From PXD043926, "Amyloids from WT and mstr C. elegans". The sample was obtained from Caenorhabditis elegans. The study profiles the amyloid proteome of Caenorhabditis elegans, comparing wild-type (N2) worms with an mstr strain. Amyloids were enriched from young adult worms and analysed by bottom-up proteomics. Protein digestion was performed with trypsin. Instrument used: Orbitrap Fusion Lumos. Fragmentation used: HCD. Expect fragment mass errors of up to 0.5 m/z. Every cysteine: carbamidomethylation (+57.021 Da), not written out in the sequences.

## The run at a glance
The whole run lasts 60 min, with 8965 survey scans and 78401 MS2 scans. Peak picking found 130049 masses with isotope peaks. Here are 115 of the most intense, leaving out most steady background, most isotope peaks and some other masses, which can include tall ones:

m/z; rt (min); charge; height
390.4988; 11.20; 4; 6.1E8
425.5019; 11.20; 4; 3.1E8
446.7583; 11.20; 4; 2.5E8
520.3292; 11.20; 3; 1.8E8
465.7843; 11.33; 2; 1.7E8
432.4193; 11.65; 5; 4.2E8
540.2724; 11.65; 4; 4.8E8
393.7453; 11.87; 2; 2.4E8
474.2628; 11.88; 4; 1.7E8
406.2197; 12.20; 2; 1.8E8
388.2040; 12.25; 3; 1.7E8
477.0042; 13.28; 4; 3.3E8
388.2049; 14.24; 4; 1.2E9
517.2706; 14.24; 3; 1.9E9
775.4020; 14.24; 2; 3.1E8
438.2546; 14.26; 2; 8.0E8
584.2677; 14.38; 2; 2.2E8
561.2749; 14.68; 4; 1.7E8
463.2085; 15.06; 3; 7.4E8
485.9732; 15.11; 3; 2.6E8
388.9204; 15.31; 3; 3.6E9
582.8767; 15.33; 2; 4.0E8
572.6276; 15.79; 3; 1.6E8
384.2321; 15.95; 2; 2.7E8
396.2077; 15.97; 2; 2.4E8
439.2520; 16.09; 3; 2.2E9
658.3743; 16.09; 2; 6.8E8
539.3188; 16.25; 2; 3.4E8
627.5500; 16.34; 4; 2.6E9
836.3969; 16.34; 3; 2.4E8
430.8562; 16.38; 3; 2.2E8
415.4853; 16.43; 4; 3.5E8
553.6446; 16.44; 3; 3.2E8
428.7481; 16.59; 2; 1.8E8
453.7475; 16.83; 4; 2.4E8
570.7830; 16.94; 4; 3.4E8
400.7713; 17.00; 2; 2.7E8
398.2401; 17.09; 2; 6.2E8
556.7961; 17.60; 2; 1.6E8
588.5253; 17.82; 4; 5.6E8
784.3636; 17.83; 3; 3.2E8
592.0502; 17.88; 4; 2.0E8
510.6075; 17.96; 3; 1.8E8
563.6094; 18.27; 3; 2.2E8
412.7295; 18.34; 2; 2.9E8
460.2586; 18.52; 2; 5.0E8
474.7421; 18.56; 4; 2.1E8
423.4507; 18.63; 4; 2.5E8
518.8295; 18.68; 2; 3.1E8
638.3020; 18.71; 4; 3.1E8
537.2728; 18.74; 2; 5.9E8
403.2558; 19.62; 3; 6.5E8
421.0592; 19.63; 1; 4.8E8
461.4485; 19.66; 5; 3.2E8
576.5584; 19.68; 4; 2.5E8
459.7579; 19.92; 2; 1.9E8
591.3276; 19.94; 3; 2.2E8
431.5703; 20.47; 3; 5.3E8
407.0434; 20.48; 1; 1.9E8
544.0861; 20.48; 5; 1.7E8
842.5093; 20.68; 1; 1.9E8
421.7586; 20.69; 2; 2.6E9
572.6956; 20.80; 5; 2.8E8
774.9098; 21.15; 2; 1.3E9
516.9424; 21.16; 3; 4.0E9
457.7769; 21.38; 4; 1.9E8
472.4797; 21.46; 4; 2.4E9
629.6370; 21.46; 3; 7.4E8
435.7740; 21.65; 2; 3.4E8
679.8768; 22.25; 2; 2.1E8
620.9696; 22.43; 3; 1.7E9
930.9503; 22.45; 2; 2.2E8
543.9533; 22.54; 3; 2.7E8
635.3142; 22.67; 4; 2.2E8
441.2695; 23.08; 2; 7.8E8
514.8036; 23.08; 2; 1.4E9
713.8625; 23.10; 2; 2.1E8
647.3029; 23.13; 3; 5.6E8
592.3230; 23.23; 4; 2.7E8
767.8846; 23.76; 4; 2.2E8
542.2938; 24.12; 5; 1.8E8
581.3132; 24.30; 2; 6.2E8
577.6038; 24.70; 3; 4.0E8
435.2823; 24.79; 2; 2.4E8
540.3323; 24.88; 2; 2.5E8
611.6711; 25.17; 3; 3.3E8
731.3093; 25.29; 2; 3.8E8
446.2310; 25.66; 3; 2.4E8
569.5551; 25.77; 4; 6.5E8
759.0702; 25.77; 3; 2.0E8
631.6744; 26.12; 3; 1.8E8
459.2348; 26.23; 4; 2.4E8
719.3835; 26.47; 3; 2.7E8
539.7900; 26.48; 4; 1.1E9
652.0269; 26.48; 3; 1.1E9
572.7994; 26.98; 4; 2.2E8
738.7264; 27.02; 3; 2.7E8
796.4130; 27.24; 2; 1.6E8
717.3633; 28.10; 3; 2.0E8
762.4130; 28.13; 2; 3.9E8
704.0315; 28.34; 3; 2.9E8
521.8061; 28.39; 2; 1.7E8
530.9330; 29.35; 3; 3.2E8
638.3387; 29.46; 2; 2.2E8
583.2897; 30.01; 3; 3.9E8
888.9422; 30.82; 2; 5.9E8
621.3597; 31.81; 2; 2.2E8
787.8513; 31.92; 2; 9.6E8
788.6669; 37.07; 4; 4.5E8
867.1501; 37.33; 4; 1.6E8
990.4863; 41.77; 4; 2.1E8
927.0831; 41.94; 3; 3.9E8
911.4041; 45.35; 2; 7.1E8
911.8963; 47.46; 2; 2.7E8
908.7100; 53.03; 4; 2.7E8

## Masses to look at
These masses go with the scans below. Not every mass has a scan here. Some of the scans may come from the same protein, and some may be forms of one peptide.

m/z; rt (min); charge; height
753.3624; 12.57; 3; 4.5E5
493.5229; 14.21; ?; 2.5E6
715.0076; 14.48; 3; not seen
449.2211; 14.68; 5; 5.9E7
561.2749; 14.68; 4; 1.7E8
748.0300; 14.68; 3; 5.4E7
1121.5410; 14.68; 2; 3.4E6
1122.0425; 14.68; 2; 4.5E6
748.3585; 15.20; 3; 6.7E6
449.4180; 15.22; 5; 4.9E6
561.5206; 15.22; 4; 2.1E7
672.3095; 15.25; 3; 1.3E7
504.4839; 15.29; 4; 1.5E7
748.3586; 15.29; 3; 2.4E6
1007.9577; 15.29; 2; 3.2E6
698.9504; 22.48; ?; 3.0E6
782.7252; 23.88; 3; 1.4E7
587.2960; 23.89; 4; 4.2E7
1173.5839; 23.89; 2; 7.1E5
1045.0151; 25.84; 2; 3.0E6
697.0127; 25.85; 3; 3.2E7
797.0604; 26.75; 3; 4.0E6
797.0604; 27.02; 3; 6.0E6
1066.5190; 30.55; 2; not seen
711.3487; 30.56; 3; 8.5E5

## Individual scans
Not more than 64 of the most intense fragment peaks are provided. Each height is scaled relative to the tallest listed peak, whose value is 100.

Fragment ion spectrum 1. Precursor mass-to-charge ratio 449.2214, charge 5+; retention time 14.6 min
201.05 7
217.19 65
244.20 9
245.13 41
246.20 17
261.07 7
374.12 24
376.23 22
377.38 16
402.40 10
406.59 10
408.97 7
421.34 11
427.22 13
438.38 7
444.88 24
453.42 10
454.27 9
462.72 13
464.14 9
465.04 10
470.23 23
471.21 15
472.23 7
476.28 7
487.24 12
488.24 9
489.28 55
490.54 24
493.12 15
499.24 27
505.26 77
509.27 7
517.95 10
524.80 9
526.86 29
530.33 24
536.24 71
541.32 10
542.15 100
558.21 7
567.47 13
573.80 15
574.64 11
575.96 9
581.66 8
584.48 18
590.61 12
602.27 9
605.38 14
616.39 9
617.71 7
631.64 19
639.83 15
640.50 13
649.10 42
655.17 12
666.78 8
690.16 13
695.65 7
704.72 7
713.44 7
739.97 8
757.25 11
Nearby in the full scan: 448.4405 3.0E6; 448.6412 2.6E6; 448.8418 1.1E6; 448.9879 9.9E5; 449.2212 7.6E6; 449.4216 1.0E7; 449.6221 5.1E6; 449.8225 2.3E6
Leading candidate: LMEDLQSEEDKGNHQNKVK
Confidence: 99%
Alternative assignments: none in contention
Source protein: Myosin-4 (unc-54, P02566)
Annotated peaks: 217.19 [a2]; 245.13 [b2]; 374.12 [b3 or y3]; 489.28 [b4]; 505.26 [y13^3]; 526.86 [y9^2]; 584.48 [y10^2]; 602.27 [b5]; 616.39 [y5]; 649.10 [y11^2]

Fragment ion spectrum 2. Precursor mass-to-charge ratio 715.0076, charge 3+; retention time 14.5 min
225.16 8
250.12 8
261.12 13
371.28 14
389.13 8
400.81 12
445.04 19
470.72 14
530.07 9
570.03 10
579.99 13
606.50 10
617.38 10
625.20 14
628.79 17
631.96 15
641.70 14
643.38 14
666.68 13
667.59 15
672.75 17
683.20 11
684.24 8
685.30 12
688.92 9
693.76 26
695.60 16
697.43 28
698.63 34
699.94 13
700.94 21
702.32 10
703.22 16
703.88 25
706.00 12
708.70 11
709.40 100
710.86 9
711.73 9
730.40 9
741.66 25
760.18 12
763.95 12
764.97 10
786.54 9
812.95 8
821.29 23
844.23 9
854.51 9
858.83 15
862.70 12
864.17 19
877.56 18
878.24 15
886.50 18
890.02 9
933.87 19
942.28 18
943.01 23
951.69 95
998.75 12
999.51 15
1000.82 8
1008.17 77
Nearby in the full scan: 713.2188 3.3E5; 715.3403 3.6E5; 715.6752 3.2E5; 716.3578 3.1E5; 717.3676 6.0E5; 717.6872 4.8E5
Leading candidate: KLMEDLQSEEDKGNHQNK
Confidence: 99%
Alternative assignments: none in contention
Source protein: Myosin-4 (unc-54, P02566)
Annotated peaks: 225.16 [b2-17]; 261.12 [y2]; 389.13 [y3]; 617.38 [b5]; 643.38 [y11^2]; 697.43 [y6]; 709.40 [p-18^3]; 730.40 [b6]; 763.95 [y13^2]; 821.29 [y14^2]; 878.24 [b15^2]; 951.69 [y16^2]; 1008.17 [y17^2]

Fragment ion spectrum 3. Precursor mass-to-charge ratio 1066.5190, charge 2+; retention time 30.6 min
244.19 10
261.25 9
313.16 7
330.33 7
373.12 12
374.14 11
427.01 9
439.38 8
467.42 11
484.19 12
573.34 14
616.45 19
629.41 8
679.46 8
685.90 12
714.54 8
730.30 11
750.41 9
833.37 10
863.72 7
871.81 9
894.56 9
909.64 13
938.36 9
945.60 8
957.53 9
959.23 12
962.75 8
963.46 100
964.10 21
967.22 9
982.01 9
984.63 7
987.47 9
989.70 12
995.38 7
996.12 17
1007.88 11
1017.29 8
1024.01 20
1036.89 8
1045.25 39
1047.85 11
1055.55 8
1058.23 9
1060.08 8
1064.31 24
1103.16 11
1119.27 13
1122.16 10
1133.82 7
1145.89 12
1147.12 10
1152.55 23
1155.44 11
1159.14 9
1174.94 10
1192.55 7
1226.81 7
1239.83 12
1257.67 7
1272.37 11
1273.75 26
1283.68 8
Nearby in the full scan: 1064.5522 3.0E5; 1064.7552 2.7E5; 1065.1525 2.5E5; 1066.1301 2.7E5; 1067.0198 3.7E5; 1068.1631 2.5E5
Leading candidate: none found

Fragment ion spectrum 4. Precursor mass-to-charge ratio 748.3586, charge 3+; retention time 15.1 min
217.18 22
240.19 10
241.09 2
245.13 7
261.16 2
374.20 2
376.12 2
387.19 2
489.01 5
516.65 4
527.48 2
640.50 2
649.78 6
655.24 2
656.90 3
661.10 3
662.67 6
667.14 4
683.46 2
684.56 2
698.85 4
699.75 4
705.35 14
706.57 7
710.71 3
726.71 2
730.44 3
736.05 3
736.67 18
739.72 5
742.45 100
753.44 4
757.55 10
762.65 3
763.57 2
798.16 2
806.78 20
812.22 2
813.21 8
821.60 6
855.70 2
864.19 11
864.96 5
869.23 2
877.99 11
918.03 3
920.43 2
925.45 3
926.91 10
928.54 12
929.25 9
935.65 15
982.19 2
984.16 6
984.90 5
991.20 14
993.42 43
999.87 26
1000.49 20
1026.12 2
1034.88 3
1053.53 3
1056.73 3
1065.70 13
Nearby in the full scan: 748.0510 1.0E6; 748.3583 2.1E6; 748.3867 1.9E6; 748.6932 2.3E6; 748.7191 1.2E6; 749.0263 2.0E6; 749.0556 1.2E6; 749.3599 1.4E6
Leading candidate: LMEDLQSEEDKGN(+0.98)HQNKVK
Confidence: 80%
Alternative assignments: LMEDLQSEEDKGNHQN(+0.98)KVK (10%)
Too few site-determining ions to place the modification firmly.
Source protein: Myosin-4 (unc-54, P02566)
Annotated peaks, taking the likeliest candidate: 217.18 [a2]; 245.13 [b2]; 527.48 [y9^2]; 730.44 [b6]; 742.45 [p-18^3]; 753.44 [y6]; 757.55 [y13^2]; 821.60 [y14^2]; 877.99 [y15^2]; 925.45 [y8]; 928.54 [b8-18]; 929.25 [b8-17]; 935.65 [y16^2 or b16^2]; 991.20 [y17-18^2 or b17-17^2]; 999.87 [y17^2 or b17^2]; 1053.53 [y9]; 1065.70 [y18^2]

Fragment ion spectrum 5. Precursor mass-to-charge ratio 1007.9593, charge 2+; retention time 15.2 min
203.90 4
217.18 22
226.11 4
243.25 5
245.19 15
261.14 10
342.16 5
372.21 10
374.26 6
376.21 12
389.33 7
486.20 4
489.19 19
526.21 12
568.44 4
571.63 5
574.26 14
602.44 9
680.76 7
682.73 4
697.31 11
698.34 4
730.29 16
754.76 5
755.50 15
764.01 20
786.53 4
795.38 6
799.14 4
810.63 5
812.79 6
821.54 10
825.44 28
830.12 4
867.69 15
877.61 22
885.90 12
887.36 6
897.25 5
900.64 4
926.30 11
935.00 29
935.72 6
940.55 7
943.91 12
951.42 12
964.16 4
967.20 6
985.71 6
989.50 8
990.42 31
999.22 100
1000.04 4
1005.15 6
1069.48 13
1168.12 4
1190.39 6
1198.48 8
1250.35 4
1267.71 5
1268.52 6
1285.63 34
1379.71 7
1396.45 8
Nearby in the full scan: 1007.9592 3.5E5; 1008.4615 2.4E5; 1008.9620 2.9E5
Relative to scan 2, the neutral mass is about 128.10 Da lighter. Shared peaks include scan 2's y2, y3, y6, y13^2, y14^2 and y16^2. Shifted by that mass: that scan's b5 to 489.19 (b4 here), b6 to 602.44 (b5 here).
Leading candidate: LMEDLQSEEDKGNHQNK
Confidence: 99%
Alternative assignments: none in contention
Source protein: Myosin-4 (unc-54, P02566)
Annotated peaks: 217.18 [a2]; 245.19 [b2]; 261.14 [y2]; 372.21 [y3-17]; 374.26 [b3]; 389.33 [y3]; 489.19 [b4]; 526.21 [y4]; 574.26 [a5]; 602.44 [b5]; 697.31 [y6]; 698.34 [y6 isotope]; 730.29 [b6]; 764.01 [y13^2]; 821.54 [y14^2]; 825.44 [y7]; 885.90 [y15^2]; 935.00 [b16^2]; 940.55 [y8]; 951.42 [y16^2]; 999.22 [p-18^2]; 1069.48 [y9]; 1190.39 [b10]; 1198.48 [y10]; 1268.52 [y11-17]; 1285.63 [y11]

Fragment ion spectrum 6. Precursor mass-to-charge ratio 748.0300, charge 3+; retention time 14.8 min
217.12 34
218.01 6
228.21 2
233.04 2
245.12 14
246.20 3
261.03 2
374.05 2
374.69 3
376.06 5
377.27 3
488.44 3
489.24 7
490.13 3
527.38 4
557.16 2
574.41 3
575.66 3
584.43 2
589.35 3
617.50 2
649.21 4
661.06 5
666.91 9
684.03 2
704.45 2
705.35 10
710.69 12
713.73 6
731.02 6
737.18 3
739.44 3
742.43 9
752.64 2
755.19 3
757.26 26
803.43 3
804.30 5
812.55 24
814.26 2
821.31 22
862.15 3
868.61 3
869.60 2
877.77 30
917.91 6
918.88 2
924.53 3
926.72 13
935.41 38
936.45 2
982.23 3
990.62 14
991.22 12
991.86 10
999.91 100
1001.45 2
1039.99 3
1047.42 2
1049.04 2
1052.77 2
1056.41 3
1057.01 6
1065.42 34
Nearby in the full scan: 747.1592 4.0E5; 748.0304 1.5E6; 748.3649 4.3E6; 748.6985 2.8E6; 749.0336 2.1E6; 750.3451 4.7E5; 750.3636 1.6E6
Compared with scan 5, the neutral mass is about 227.16 Da heavier. The peaks in common include that scan's b2 and b4. Moved by the same mass, divided by the ion's charge: that scan's y2 to 488.44 (y4 here), y6 to 924.53 (y8 here), y7 to 1052.77 (y9 here), y15^2 to 999.91 (y17^2 here), y16^2 to 1065.42 (y18^2 here).
Leading candidate: LMEDLQSEEDKGNHQNKVK
Confidence: 99%
Alternative assignments: none in contention
Source protein: Myosin-4 (unc-54, P02566)
Annotated peaks: 217.12 [a2]; 245.12 [b2]; 488.44 [y4]; 489.24 [b4]; 666.91 [y17^3]; 710.69 [y18^3]; 742.43 [p-18^3]; 757.26 [y13^2]; 821.31 [y14^2]; 877.77 [y15^2 or b15^2]; 924.53 [y8]; 999.91 [y17^2]; 1052.77 [y9]; 1065.42 [y18^2]

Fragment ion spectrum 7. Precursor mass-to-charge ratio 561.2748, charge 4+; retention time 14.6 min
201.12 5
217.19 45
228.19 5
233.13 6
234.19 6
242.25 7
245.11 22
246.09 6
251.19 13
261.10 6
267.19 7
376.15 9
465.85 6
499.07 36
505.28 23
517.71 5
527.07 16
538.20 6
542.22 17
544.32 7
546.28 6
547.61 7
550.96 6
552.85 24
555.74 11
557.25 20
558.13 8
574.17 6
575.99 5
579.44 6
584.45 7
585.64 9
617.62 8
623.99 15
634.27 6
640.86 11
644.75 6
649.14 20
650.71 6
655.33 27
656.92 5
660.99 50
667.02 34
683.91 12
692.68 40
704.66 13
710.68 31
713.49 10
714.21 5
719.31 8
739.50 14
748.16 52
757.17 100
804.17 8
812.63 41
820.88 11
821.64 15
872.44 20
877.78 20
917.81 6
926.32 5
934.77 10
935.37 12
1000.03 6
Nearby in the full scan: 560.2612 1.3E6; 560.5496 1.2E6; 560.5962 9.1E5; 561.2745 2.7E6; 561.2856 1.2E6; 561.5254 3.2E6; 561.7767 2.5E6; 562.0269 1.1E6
Same neutral mass as scan 1, at another charge and at about the same time. Shared peaks include scan 1's b2, y9^2, y11^2 and y13^3.
Leading candidate: LMEDLQSEEDKGNHQNKVK
Confidence: 99%
Alternative assignments: none in contention
Source protein: Myosin-4 (unc-54, P02566)
Annotated peaks: 217.19 [a2]; 245.11 [b2]; 505.28 [y13^3]; 527.07 [y9^2]; 538.20 [b9^2]; 585.64 [y15^3 or b15^3]; 623.99 [y16^3 or b16^3]; 649.14 [y11^2]; 667.02 [y17^3]; 710.68 [y18^3]; 713.49 [y12^2]; 757.17 [y13^2]; 820.88 [y14^2]; 877.78 [y15^2 or b15^2]; 934.77 [b16^2 or y16^2]

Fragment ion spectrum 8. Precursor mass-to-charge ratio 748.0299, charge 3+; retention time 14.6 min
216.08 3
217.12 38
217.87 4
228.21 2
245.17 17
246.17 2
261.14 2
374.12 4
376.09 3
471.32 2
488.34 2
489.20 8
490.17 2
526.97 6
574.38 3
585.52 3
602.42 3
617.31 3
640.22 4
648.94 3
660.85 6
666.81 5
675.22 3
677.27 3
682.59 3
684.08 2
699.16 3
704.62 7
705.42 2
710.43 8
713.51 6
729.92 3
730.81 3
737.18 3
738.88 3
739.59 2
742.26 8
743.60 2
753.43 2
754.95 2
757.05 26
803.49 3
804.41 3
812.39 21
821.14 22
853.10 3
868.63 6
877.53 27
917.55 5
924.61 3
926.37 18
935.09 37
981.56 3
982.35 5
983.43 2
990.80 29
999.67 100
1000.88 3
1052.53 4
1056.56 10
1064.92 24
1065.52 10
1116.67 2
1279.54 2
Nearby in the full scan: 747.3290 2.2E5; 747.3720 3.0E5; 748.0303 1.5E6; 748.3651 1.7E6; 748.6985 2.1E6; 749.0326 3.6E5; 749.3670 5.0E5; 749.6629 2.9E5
The same precursor as scan 6 and at about the same time. Recurring here: scan 6's y4, y8, y9, y13^2, y14^2, y17^2, y18^2 and y18^3.
Leading candidate: LMEDLQSEEDKGNHQNKVK
Confidence: 99%
Alternative assignments: none in contention
Source protein: Myosin-4 (unc-54, P02566)
Annotated peaks: 217.12 [a2]; 245.17 [b2]; 374.12 [b3]; 488.34 [y4]; 489.20 [b4]; 490.17 [b4 isotope]; 526.97 [y9^2]; 602.42 [b5]; 648.94 [y11^2]; 710.43 [y18^3]; 742.26 [p-18^3]; 753.43 [y6]; 757.05 [y13^2]; 812.39 [y14-17^2 or y14-18^2]; 821.14 [y14^2]; 877.53 [y15^2]; 924.61 [y8]; 935.09 [y16^2 or b16^2]; 999.67 [y17^2]; 1052.53 [y9]; 1064.92 [y18^2]

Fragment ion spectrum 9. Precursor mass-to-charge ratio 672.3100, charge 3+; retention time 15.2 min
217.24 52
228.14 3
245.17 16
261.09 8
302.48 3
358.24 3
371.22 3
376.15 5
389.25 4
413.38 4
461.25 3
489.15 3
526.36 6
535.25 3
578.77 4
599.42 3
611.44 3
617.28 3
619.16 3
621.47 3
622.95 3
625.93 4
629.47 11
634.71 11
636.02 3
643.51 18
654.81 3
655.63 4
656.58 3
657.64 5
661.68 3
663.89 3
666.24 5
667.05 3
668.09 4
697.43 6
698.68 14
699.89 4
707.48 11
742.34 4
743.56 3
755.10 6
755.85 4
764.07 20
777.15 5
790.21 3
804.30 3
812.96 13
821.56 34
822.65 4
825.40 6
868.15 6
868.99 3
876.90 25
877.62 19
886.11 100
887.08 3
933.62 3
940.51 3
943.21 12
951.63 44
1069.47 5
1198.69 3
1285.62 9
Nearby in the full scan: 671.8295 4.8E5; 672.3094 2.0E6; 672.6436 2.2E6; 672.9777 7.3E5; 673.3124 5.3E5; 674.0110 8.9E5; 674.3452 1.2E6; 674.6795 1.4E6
The same neutral mass as scan 5, at another charge and at about the same time. The peaks in common include scan 5's y8, y9, y10, y11, y13^2, y14^2, y15^2 and y16^2.
Leading candidate: LMEDLQSEEDKGNHQNK
Confidence: 99%
Alternative assignments: none in contention
Source protein: Myosin-4 (unc-54, P02566)
Annotated peaks: 217.24 [a2]; 245.17 [b2]; 261.09 [y2]; 371.22 [y3-18]; 389.25 [y3]; 489.15 [b4]; 535.25 [y9^2]; 643.51 [y11^2]; 697.43 [y6]; 698.68 [y12-18^2 or y12-17^2]; 707.48 [y12^2]; 764.07 [y13^2]; 821.56 [y14^2]; 825.40 [y7]; 876.90 [y15-18^2]; 886.11 [y15^2]; 940.51 [y8]; 951.63 [y16^2]; 1069.47 [y9]; 1198.69 [y10]; 1285.62 [y11]

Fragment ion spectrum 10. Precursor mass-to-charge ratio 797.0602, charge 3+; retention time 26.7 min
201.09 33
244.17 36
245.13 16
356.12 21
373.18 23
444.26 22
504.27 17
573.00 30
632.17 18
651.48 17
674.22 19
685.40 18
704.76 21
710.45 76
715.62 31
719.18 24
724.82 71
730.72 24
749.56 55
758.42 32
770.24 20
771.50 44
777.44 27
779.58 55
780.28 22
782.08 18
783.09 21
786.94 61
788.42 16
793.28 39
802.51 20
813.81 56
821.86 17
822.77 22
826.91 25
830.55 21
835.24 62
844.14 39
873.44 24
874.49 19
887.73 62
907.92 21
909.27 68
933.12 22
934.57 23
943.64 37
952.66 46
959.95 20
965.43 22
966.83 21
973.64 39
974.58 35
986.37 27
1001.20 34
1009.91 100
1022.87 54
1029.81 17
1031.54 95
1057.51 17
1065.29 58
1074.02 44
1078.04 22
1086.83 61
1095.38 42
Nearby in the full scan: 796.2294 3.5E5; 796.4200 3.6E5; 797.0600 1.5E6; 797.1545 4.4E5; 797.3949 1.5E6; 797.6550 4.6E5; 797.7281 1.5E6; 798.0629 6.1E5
Leading candidate: SLQDEMQQQDEAIAKLNK(+43.01)EK
Confidence: 70%
Alternative assignments: SLQDEMQQQDEAIAKLNKEK(+43.01) (10%); SLQDEMQQQDEAIAK(+43.01)LNKEK (10%)
Too few site-determining ions to place the modification firmly.
Source protein: Myosin-4 (unc-54, P02566)
Annotated peaks, taking the likeliest candidate: 201.09 [b2]; 444.26 [b4]; 651.48 [y11^2]; 674.22 [y5]; 715.62 [y12^2]; 730.72 [y18^3]; 779.58 [y13^2]; 802.51 [y6]; 873.44 [y7]; 909.27 [y15^2]; 973.64 [y16^2]; 986.37 [y8]; 1057.51 [y9 or b18^2]; 1095.38 [y18^2]

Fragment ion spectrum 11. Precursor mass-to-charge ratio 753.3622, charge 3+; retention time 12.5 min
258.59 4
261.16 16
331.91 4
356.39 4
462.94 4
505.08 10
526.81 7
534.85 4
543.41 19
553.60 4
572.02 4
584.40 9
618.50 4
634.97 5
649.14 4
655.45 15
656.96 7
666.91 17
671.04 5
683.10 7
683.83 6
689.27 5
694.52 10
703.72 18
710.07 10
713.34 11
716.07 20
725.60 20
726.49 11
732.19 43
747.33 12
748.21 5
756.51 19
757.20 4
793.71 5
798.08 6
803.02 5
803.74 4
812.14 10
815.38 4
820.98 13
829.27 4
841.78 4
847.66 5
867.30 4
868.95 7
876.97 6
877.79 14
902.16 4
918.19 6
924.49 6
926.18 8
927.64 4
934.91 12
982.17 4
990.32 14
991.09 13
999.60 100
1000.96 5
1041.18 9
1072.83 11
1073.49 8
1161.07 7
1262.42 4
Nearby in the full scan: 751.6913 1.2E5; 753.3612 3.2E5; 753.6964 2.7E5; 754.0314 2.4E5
Compared with scan 1, this peptide measures about 15.99 Da heavier. Recurring here: that scan's y9^2 and y10^2. Moved by the same mass: scan 1's b2 to 261.16.
Leading candidate: LM(+15.99)EDLQSEEDKGNHQNKVK
Confidence: 99%
Alternative assignments: none in contention
Source protein: Myosin-4 (unc-54, P02566)
Annotated peaks: 261.16 [b2]; 462.94 [y8^2]; 505.08 [b4 or y13^3]; 526.81 [y9^2]; 584.40 [y10^2]; 666.91 [y17^3]; 713.34 [y12^2]; 716.07 [y18^3]; 747.33 [p-18^3]; 812.14 [y14-18^2]; 815.38 [b7-18]; 820.98 [y14^2]; 877.79 [y15^2]; 924.49 [y8]; 926.18 [y16-18^2]; 934.91 [y16^2]; 999.60 [y17^2]; 1072.83 [y18^2]

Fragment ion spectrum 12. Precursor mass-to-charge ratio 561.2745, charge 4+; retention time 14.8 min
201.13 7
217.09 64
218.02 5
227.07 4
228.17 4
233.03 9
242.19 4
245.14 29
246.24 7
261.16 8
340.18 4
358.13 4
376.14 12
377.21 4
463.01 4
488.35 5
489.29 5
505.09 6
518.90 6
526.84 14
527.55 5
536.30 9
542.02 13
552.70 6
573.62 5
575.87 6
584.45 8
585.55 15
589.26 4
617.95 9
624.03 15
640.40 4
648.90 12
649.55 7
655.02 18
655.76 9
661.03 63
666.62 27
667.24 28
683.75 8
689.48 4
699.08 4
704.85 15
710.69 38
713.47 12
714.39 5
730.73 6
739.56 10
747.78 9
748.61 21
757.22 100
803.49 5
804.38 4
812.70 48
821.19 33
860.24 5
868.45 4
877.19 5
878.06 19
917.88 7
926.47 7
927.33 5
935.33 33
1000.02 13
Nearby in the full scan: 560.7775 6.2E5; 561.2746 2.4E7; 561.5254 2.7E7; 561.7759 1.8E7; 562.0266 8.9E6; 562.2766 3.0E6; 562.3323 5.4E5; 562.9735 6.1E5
Same neutral mass as scan 6, at another charge and at about the same time. Shared peaks include scan 6's b2, b4, y4, y13^2, y14^2 and y18^3.
Leading candidate: LMEDLQSEEDKGNHQNKVK
Confidence: 99%
Alternative assignments: none in contention
Source protein: Myosin-4 (unc-54, P02566)
Annotated peaks: 217.09 [a2]; 227.07 [b2-18]; 245.14 [b2]; 488.35 [y4]; 489.29 [b4]; 526.84 [y9^2]; 585.55 [y15^3 or b15^3]; 624.03 [y16^3 or b16^3]; 648.90 [y11^2]; 666.62 [b17^3 or y17^3]; 710.69 [y18^3]; 713.47 [y12^2]; 757.22 [y13^2]; 821.19 [y14^2]; 935.33 [y16^2 or b16^2]

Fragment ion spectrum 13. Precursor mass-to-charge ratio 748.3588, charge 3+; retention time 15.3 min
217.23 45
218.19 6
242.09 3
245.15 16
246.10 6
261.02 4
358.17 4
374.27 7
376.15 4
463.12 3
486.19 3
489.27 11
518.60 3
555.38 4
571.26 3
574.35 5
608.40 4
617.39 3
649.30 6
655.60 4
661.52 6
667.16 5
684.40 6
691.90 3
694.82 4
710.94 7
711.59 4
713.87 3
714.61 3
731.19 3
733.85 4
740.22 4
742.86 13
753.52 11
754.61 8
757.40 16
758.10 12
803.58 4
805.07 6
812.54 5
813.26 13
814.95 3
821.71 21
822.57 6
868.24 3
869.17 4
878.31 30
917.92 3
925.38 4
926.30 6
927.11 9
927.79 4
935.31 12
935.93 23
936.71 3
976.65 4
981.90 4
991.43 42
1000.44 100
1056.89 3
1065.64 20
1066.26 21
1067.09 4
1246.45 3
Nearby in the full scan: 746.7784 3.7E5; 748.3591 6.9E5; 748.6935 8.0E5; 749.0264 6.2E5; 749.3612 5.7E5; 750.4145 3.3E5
Against scan 7, this peptide measures about 0.98 Da heavier. Recurring here: that scan's b2, y11^2, y12^2 and y13^2.
Leading candidate: LMEDLQSEEDKGNHQN(+0.98)KVK
Confidence: 75%
Alternative assignments: LMEDLQSEEDKGNHQ(+0.98)NKVK (10%); LMEDLQSEEDKGN(+0.98)HQNKVK (10%)
Too few site-determining ions to place the modification firmly.
Source protein: Myosin-4 (unc-54, P02566)
Annotated peaks, taking the likeliest candidate: 217.23 [a2]; 245.15 [b2]; 489.27 [y4 or b4]; 617.39 [y5]; 649.30 [y11^2]; 713.87 [y12^2]; 757.40 [y13^2]; 821.71 [y14^2]; 878.31 [y15^2 or b15^2]; 925.38 [y8]; 935.31 [b16^2 or y16^2]; 1000.44 [y17^2]; 1065.64 [y18^2]

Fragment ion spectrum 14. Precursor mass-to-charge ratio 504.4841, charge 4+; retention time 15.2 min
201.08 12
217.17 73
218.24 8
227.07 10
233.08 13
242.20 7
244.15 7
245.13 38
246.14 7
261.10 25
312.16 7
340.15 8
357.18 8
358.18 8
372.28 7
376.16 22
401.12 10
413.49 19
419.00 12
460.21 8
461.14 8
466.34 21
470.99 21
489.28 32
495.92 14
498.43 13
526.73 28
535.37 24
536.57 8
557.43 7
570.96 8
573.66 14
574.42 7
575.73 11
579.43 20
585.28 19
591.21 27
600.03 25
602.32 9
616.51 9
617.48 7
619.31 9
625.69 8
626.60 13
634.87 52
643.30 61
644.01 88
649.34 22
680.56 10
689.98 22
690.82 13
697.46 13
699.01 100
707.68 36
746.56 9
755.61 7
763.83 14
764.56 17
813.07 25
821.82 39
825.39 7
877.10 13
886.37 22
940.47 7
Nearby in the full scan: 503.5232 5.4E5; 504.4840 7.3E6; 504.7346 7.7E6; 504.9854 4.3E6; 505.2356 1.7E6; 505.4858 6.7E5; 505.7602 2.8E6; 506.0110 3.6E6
The same neutral mass as scan 9, in a different charge state and at about the same time. Shared peaks include that scan's y7, y8, y9^2, y11^2, y12^2, y13^2, y14^2 and y15^2.
Leading candidate: LMEDLQSEEDKGNHQNK
Confidence: 99%
Alternative assignments: none in contention
Source protein: Myosin-4 (unc-54, P02566)
Annotated peaks: 217.17 [a2]; 227.07 [b2-18]; 244.15 [y2-17]; 245.13 [b2]; 261.10 [y2]; 372.28 [y3-17]; 413.49 [y7^2]; 470.99 [y8^2]; 489.28 [b4]; 535.37 [y9^2]; 600.03 [y10^2]; 602.32 [b5]; 634.87 [y16^3]; 643.30 [y11^2]; 697.46 [y6]; 707.68 [y12^2]; 763.83 [y13^2]; 821.82 [y14^2]; 825.39 [y7]; 886.37 [y15^2]; 940.47 [y8]

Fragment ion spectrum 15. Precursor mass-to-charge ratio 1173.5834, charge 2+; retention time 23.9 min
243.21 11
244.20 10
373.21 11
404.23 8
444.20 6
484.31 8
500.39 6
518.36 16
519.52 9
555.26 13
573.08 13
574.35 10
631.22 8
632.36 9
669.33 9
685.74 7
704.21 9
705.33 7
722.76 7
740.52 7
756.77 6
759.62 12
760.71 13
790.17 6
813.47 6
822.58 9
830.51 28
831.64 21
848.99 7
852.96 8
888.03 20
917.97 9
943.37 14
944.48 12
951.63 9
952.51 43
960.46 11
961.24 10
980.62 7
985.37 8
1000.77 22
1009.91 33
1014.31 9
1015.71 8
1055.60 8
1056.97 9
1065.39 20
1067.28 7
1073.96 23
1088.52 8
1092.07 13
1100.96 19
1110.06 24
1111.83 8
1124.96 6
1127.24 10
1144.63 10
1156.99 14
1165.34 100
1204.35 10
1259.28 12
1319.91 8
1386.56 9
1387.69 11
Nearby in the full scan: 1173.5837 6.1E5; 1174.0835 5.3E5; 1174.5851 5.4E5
Leading candidate: SLQDEMQQQDEAIAKLNKEK
Confidence: 99%
Alternative assignments: none in contention
Source protein: Myosin-4 (unc-54, P02566)
Annotated peaks: 404.23 [y3]; 444.20 [b4]; 500.39 [y4-18]; 518.36 [y4]; 555.26 [b5-18]; 573.08 [b5]; 631.22 [y5]; 704.21 [b6]; 759.62 [y6]; 813.47 [y7-17]; 830.51 [y7]; 943.37 [b8-17]; 960.46 [b8]; 1009.91 [y17^2]; 1088.52 [b9]; 1386.56 [b12-17 or y12]

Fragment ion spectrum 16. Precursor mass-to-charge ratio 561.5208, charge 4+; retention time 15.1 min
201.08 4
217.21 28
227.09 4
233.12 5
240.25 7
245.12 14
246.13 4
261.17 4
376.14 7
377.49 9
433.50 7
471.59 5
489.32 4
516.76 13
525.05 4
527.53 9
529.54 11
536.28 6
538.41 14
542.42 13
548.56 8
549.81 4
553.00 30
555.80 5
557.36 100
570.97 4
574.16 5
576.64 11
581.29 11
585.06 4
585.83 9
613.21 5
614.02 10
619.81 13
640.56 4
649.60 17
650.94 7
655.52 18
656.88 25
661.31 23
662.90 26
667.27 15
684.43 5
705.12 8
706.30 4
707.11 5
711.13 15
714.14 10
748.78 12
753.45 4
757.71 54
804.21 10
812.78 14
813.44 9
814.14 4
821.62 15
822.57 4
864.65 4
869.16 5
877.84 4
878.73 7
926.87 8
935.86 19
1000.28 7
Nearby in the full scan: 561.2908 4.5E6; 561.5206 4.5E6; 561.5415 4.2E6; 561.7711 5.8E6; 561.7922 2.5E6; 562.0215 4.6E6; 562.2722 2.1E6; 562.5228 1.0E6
Compared with scan 7, this peptide measures about 0.98 Da heavier. Shared peaks include that scan's b2, b9^2, y9^2, y11^2 and y17^3.
Leading candidate: LMEDLQSEEDKGN(+0.98)HQNKVK
Confidence: 80%
Alternative assignments: LMEDLQSEEDKGNHQN(+0.98)KVK (10%); LMEDLQSEEDKGNHQ(+0.98)NKVK (5%)
Too few site-determining ions to place the modification firmly.
Source protein: Myosin-4 (unc-54, P02566)
Annotated peaks, taking the likeliest candidate: 217.21 [a2]; 227.09 [b2-18]; 245.12 [b2]; 377.49 [y6^2]; 489.32 [b4]; 527.53 [y9^2]; 538.41 [b9^2]; 557.36 [p-18^4]; 585.06 [y10^2]; 649.60 [y11^2]; 667.27 [y17^3]; 714.14 [y12^2]; 753.45 [y6]; 757.71 [y13^2]; 821.62 [y14^2]; 935.86 [b16^2 or y16^2]

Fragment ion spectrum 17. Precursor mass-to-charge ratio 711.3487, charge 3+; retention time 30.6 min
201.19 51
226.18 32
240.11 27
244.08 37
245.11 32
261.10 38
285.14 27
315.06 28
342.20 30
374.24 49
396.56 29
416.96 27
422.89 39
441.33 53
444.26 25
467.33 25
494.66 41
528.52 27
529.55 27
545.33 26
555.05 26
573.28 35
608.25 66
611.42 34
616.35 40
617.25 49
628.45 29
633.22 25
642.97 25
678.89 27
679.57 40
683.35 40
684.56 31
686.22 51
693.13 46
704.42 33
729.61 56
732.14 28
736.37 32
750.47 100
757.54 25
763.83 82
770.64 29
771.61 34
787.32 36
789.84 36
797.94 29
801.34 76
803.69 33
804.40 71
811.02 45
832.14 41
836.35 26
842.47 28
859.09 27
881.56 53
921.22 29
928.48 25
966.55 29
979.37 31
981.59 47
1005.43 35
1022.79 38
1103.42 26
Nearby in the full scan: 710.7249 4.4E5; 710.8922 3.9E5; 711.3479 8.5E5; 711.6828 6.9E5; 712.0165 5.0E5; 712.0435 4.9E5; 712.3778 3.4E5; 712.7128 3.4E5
Compared with scan 15, the neutral mass is about 214.13 Da lighter. The peaks in common include that scan's b4, b5 and b6. Moved by the same mass: that scan's y6 to 545.33 (y4 here), y7 to 616.35 (y5 here).
Leading candidate: SLQDEMQQQDEAIAK(+43.01)LNK
Confidence: 90%
Alternative assignments: none in contention
Source protein: Myosin-4 (unc-54, P02566)
Annotated peaks: 201.19 [b2]; 261.10 [y2]; 374.24 [y3]; 444.26 [b4]; 545.33 [y4]; 573.28 [b5]; 616.35 [y5]; 704.42 [b6]; 729.61 [y6]; 832.14 [b7]; 966.55 [y16^2]

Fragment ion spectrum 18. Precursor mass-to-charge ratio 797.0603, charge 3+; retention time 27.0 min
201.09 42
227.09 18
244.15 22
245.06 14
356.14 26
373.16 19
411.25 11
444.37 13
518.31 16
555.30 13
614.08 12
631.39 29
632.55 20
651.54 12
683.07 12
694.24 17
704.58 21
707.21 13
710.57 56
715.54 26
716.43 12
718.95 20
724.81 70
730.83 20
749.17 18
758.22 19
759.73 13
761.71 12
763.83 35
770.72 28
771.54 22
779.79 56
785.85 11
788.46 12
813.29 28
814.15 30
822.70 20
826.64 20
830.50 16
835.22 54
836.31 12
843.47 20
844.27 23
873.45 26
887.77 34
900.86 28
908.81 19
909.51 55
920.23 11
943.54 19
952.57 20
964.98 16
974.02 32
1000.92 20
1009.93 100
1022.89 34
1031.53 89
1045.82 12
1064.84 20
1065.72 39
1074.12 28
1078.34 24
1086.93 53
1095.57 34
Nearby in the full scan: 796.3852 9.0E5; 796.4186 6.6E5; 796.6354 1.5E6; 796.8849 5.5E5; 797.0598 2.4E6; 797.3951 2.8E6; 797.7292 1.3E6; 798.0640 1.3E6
Compared with scan 15, the neutral mass is about 43.01 Da heavier. Shared peaks include scan 15's b4, y4 and y5. Shifted by that mass: that scan's y7 to 873.45.
Leading candidate: SLQDEMQQQDEAIAK(+43.01)LNKEK
Confidence: 50%
Alternative assignments: none in contention
Source protein: Myosin-4 (unc-54, P02566), if the peptide is right
Annotated peaks: 201.09 [b2]; 444.37 [b4]; 518.31 [y4]; 555.30 [b5-18]; 631.39 [y5]; 651.54 [y11^2]; 715.54 [y12^2]; 779.79 [y13^2]; 843.47 [y14^2]; 873.45 [y7]; 908.81 [y15^2]

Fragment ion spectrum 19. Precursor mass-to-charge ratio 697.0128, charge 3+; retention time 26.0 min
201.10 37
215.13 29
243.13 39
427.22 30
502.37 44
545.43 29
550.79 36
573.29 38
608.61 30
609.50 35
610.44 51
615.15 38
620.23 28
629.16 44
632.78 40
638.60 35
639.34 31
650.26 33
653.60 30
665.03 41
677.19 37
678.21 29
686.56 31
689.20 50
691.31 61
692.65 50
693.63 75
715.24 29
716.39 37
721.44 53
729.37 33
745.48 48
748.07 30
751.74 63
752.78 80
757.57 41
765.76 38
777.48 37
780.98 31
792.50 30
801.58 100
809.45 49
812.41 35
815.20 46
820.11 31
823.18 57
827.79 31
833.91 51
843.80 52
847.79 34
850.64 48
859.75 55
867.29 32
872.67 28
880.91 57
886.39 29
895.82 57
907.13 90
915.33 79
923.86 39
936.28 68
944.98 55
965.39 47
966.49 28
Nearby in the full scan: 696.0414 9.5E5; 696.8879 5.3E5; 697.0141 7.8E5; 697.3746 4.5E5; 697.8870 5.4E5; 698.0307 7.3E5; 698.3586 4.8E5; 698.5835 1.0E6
Compared with scan 17, this peptide measures about 43.01 Da lighter. Shared peaks include scan 17's b2. Moved by the same mass, divided by the ion's charge: that scan's y4 to 502.37, y6 to 686.56, y16^2 to 944.98.
Leading candidate: SLQDEMQQQDEAIAKLNK
Confidence: 99%
Alternative assignments: none in contention
Source protein: Myosin-4 (unc-54, P02566)
Annotated peaks: 201.10 [b2]; 427.22 [b4-17]; 502.37 [y4]; 573.29 [y5 or b5]; 686.56 [y6]; 691.31 [p-18^3]; 693.63 [y12^2]; 757.57 [y7]; 880.91 [y15^2]; 886.39 [y8]; 915.33 [b16^2]; 944.98 [y16^2]

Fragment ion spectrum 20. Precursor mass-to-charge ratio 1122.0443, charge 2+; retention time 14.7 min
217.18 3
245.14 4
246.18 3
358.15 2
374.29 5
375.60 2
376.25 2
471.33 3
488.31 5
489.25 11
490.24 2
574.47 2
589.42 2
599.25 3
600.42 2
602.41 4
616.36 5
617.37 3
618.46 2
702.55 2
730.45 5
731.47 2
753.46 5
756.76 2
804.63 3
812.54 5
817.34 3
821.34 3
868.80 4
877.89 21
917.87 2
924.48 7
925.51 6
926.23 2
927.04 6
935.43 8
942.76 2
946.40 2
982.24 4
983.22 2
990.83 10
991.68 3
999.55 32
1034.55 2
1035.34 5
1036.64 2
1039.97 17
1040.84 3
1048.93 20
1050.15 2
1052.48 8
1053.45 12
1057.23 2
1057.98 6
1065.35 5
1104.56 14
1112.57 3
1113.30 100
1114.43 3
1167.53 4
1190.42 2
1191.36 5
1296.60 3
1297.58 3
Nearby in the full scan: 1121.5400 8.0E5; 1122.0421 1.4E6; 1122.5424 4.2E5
Leading candidate: LMEDLQSEEDKGNHQNKVK isolated at M+1
Confidence: 98%
Alternative assignments: none in contention
Source protein: Myosin-4 (unc-54, P02566)
Annotated peaks: 217.18 [a2]; 245.14 [b2]; 246.18 [y2]; 374.29 [y3]; 488.31 [y4]; 489.25 [b4]; 490.24 [b4 isotope]; 602.41 [b5]; 616.36 [y5]; 730.45 [b6]; 731.47 [b6 isotope]; 753.46 [y6]; 817.34 [b7]; 877.89 [b15^2 or y15^2]; 924.48 [y8]; 946.40 [b8]; 999.55 [y17^2]; 1034.55 [y9-18]; 1039.97 [b18-17^2 or b18-18^2]; 1048.93 [b18^2]; 1112.57 [p-18^2]; 1167.53 [y10]; 1190.42 [b10]; 1296.60 [y11]

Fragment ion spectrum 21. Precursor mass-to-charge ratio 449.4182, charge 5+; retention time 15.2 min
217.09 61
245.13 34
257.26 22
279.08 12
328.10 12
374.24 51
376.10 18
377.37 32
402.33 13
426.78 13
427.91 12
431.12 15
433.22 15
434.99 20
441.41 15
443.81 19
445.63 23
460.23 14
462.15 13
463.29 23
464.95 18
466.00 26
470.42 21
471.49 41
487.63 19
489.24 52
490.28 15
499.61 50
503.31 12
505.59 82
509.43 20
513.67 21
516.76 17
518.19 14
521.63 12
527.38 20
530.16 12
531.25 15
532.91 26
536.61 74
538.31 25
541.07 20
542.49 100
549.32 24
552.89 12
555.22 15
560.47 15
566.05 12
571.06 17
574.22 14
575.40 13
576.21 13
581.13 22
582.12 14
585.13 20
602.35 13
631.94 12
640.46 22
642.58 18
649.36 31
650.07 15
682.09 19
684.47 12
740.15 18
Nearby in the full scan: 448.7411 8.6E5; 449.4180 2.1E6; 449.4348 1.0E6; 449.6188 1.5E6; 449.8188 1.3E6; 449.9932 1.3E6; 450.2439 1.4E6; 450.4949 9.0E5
Relative to scan 1, this peptide measures about 0.98 Da heavier. Recurring here: that scan's b2, b4, b5, y11^2 and y13^3.
Leading candidate: LMEDLQSEEDKGN(+0.98)HQNKVK
Confidence: 75%
Alternative assignments: LMEDLQSEEDKGNHQN(+0.98)KVK (10%); LMEDLQSEEDKGNHQ(+0.98)NKVK (10%)
Too few site-determining ions to place the modification firmly.
Source protein: Myosin-4 (unc-54, P02566)
Annotated peaks, taking the likeliest candidate: 217.09 [a2]; 245.13 [b2]; 374.24 [y3 or b3]; 377.37 [y6^2]; 489.24 [b4]; 490.28 [b4 isotope]; 505.59 [y13^3]; 527.38 [y9^2]; 538.31 [b9^2]; 602.35 [b5]; 649.36 [y11^2]

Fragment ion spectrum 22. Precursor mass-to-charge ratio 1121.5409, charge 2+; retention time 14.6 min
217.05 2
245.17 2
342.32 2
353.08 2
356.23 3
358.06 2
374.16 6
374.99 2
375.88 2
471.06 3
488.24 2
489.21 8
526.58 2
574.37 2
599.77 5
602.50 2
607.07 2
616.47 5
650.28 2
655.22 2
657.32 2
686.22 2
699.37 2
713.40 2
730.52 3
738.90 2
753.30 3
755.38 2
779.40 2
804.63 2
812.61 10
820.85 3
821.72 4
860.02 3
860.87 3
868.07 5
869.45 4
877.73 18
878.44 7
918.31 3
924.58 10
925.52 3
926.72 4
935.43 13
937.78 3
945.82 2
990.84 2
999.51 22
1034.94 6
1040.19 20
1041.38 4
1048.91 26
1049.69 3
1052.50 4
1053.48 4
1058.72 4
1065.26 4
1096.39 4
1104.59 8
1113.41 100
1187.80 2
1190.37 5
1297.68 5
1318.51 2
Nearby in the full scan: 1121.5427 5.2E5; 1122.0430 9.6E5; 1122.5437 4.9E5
Same neutral mass as scan 8, at another charge and at about the same time. Shared peaks include scan 8's b4, y4, y6, y8, y9, y14^2, y15^2 and y17^2.
Leading candidate: LMEDLQSEEDKGNHQNKVK
Confidence: 99%
Alternative assignments: none in contention
Source protein: Myosin-4 (unc-54, P02566)
Annotated peaks: 217.05 [a2]; 245.17 [b2]; 488.24 [y4]; 489.21 [b4]; 574.37 [a5]; 616.47 [y5]; 713.40 [b6-17]; 730.52 [b6]; 753.30 [y6]; 820.85 [y14^2]; 877.73 [y15^2]; 918.31 [a8]; 924.58 [y8]; 925.52 [y8 isotope]; 999.51 [y17^2]; 1048.91 [b18^2]; 1052.50 [y9]; 1113.41 [p-17^2]; 1190.37 [b10]; 1318.51 [b11]

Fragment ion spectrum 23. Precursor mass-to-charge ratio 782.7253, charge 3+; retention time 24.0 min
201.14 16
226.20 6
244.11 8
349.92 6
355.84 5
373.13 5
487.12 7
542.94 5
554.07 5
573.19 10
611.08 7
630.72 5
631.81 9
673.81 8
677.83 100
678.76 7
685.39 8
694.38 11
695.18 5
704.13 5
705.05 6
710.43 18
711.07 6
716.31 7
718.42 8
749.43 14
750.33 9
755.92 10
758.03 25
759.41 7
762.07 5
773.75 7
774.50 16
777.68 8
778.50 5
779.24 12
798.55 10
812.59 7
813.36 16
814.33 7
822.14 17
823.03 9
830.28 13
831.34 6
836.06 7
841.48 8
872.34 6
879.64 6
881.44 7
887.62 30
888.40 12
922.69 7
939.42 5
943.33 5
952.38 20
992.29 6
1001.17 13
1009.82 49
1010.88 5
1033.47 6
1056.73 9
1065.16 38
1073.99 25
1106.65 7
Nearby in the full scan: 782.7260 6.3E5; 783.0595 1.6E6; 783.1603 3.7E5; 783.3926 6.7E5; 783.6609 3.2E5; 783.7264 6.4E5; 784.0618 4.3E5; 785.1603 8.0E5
The same neutral mass as scan 15, at another charge and at about the same time. Shared peaks include scan 15's b5, b6, y6, y7 and y17^2.
Leading candidate: SLQDEMQQQDEAIAKLNKEK
Confidence: 99%
Alternative assignments: none in contention
Source protein: Myosin-4 (unc-54, P02566)
Annotated peaks: 201.14 [b2]; 573.19 [b5]; 704.13 [b6]; 758.03 [y13^2]; 759.41 [y6]; 822.14 [y14^2]; 830.28 [y7]; 831.34 [y7 isotope]; 887.62 [y15^2]; 952.38 [y16^2]; 1009.82 [y17^2]; 1073.99 [y18^2]

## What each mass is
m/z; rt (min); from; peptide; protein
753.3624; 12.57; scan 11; LM(+15.99)EDLQSEEDKGNHQNKVK; unc-54
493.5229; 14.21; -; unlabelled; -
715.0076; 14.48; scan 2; KLMEDLQSEEDKGNHQNK; unc-54
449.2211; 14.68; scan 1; LMEDLQSEEDKGNHQNKVK; unc-54
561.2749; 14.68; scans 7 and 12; LMEDLQSEEDKGNHQNKVK; unc-54
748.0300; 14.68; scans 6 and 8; LMEDLQSEEDKGNHQNKVK; unc-54
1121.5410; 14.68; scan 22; LMEDLQSEEDKGNHQNKVK; unc-54
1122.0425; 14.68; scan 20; LMEDLQSEEDKGNHQNKVK isolated at M+1; unc-54
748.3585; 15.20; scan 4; LMEDLQSEEDKGN(+0.98)HQNKVK (site uncertain); unc-54
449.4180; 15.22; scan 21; LMEDLQSEEDKGN(+0.98)HQNKVK (site uncertain); unc-54
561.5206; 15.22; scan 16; LMEDLQSEEDKGN(+0.98)HQNKVK (site uncertain); unc-54
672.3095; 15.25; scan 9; LMEDLQSEEDKGNHQNK; unc-54
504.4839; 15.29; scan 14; LMEDLQSEEDKGNHQNK; unc-54
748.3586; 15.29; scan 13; LMEDLQSEEDKGNHQN(+0.98)KVK (site uncertain); unc-54
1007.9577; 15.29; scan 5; LMEDLQSEEDKGNHQNK; unc-54
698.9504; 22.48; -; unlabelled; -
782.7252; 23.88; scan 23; SLQDEMQQQDEAIAKLNKEK; unc-54
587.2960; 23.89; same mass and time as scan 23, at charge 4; SLQDEMQQQDEAIAKLNKEK; unc-54
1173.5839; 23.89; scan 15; SLQDEMQQQDEAIAKLNKEK; unc-54
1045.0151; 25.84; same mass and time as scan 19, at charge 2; SLQDEMQQQDEAIAKLNK; unc-54
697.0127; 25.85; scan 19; SLQDEMQQQDEAIAKLNK; unc-54
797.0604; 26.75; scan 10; SLQDEMQQQDEAIAKLNK(+43.01)EK (site uncertain); unc-54
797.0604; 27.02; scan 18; SLQDEMQQQDEAIAK(+43.01)LNKEK (uncertain); unc-54, if the peptide is right
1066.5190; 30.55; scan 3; unlabelled; -
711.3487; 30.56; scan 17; SLQDEMQQQDEAIAK(+43.01)LNK; unc-54

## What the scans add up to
- Scans 1, 2, 4, 5, 6, 7, 8, 9, 10, 11, 12, 13, 14, 15, 16, 17, 19, 20, 21, 22 and 23: 5 peptides of Myosin-4 (unc-54, P02566). These scans cover residues 986-1005 and 1014-1033 of its 1963 residues. Scan 18 may belong here too.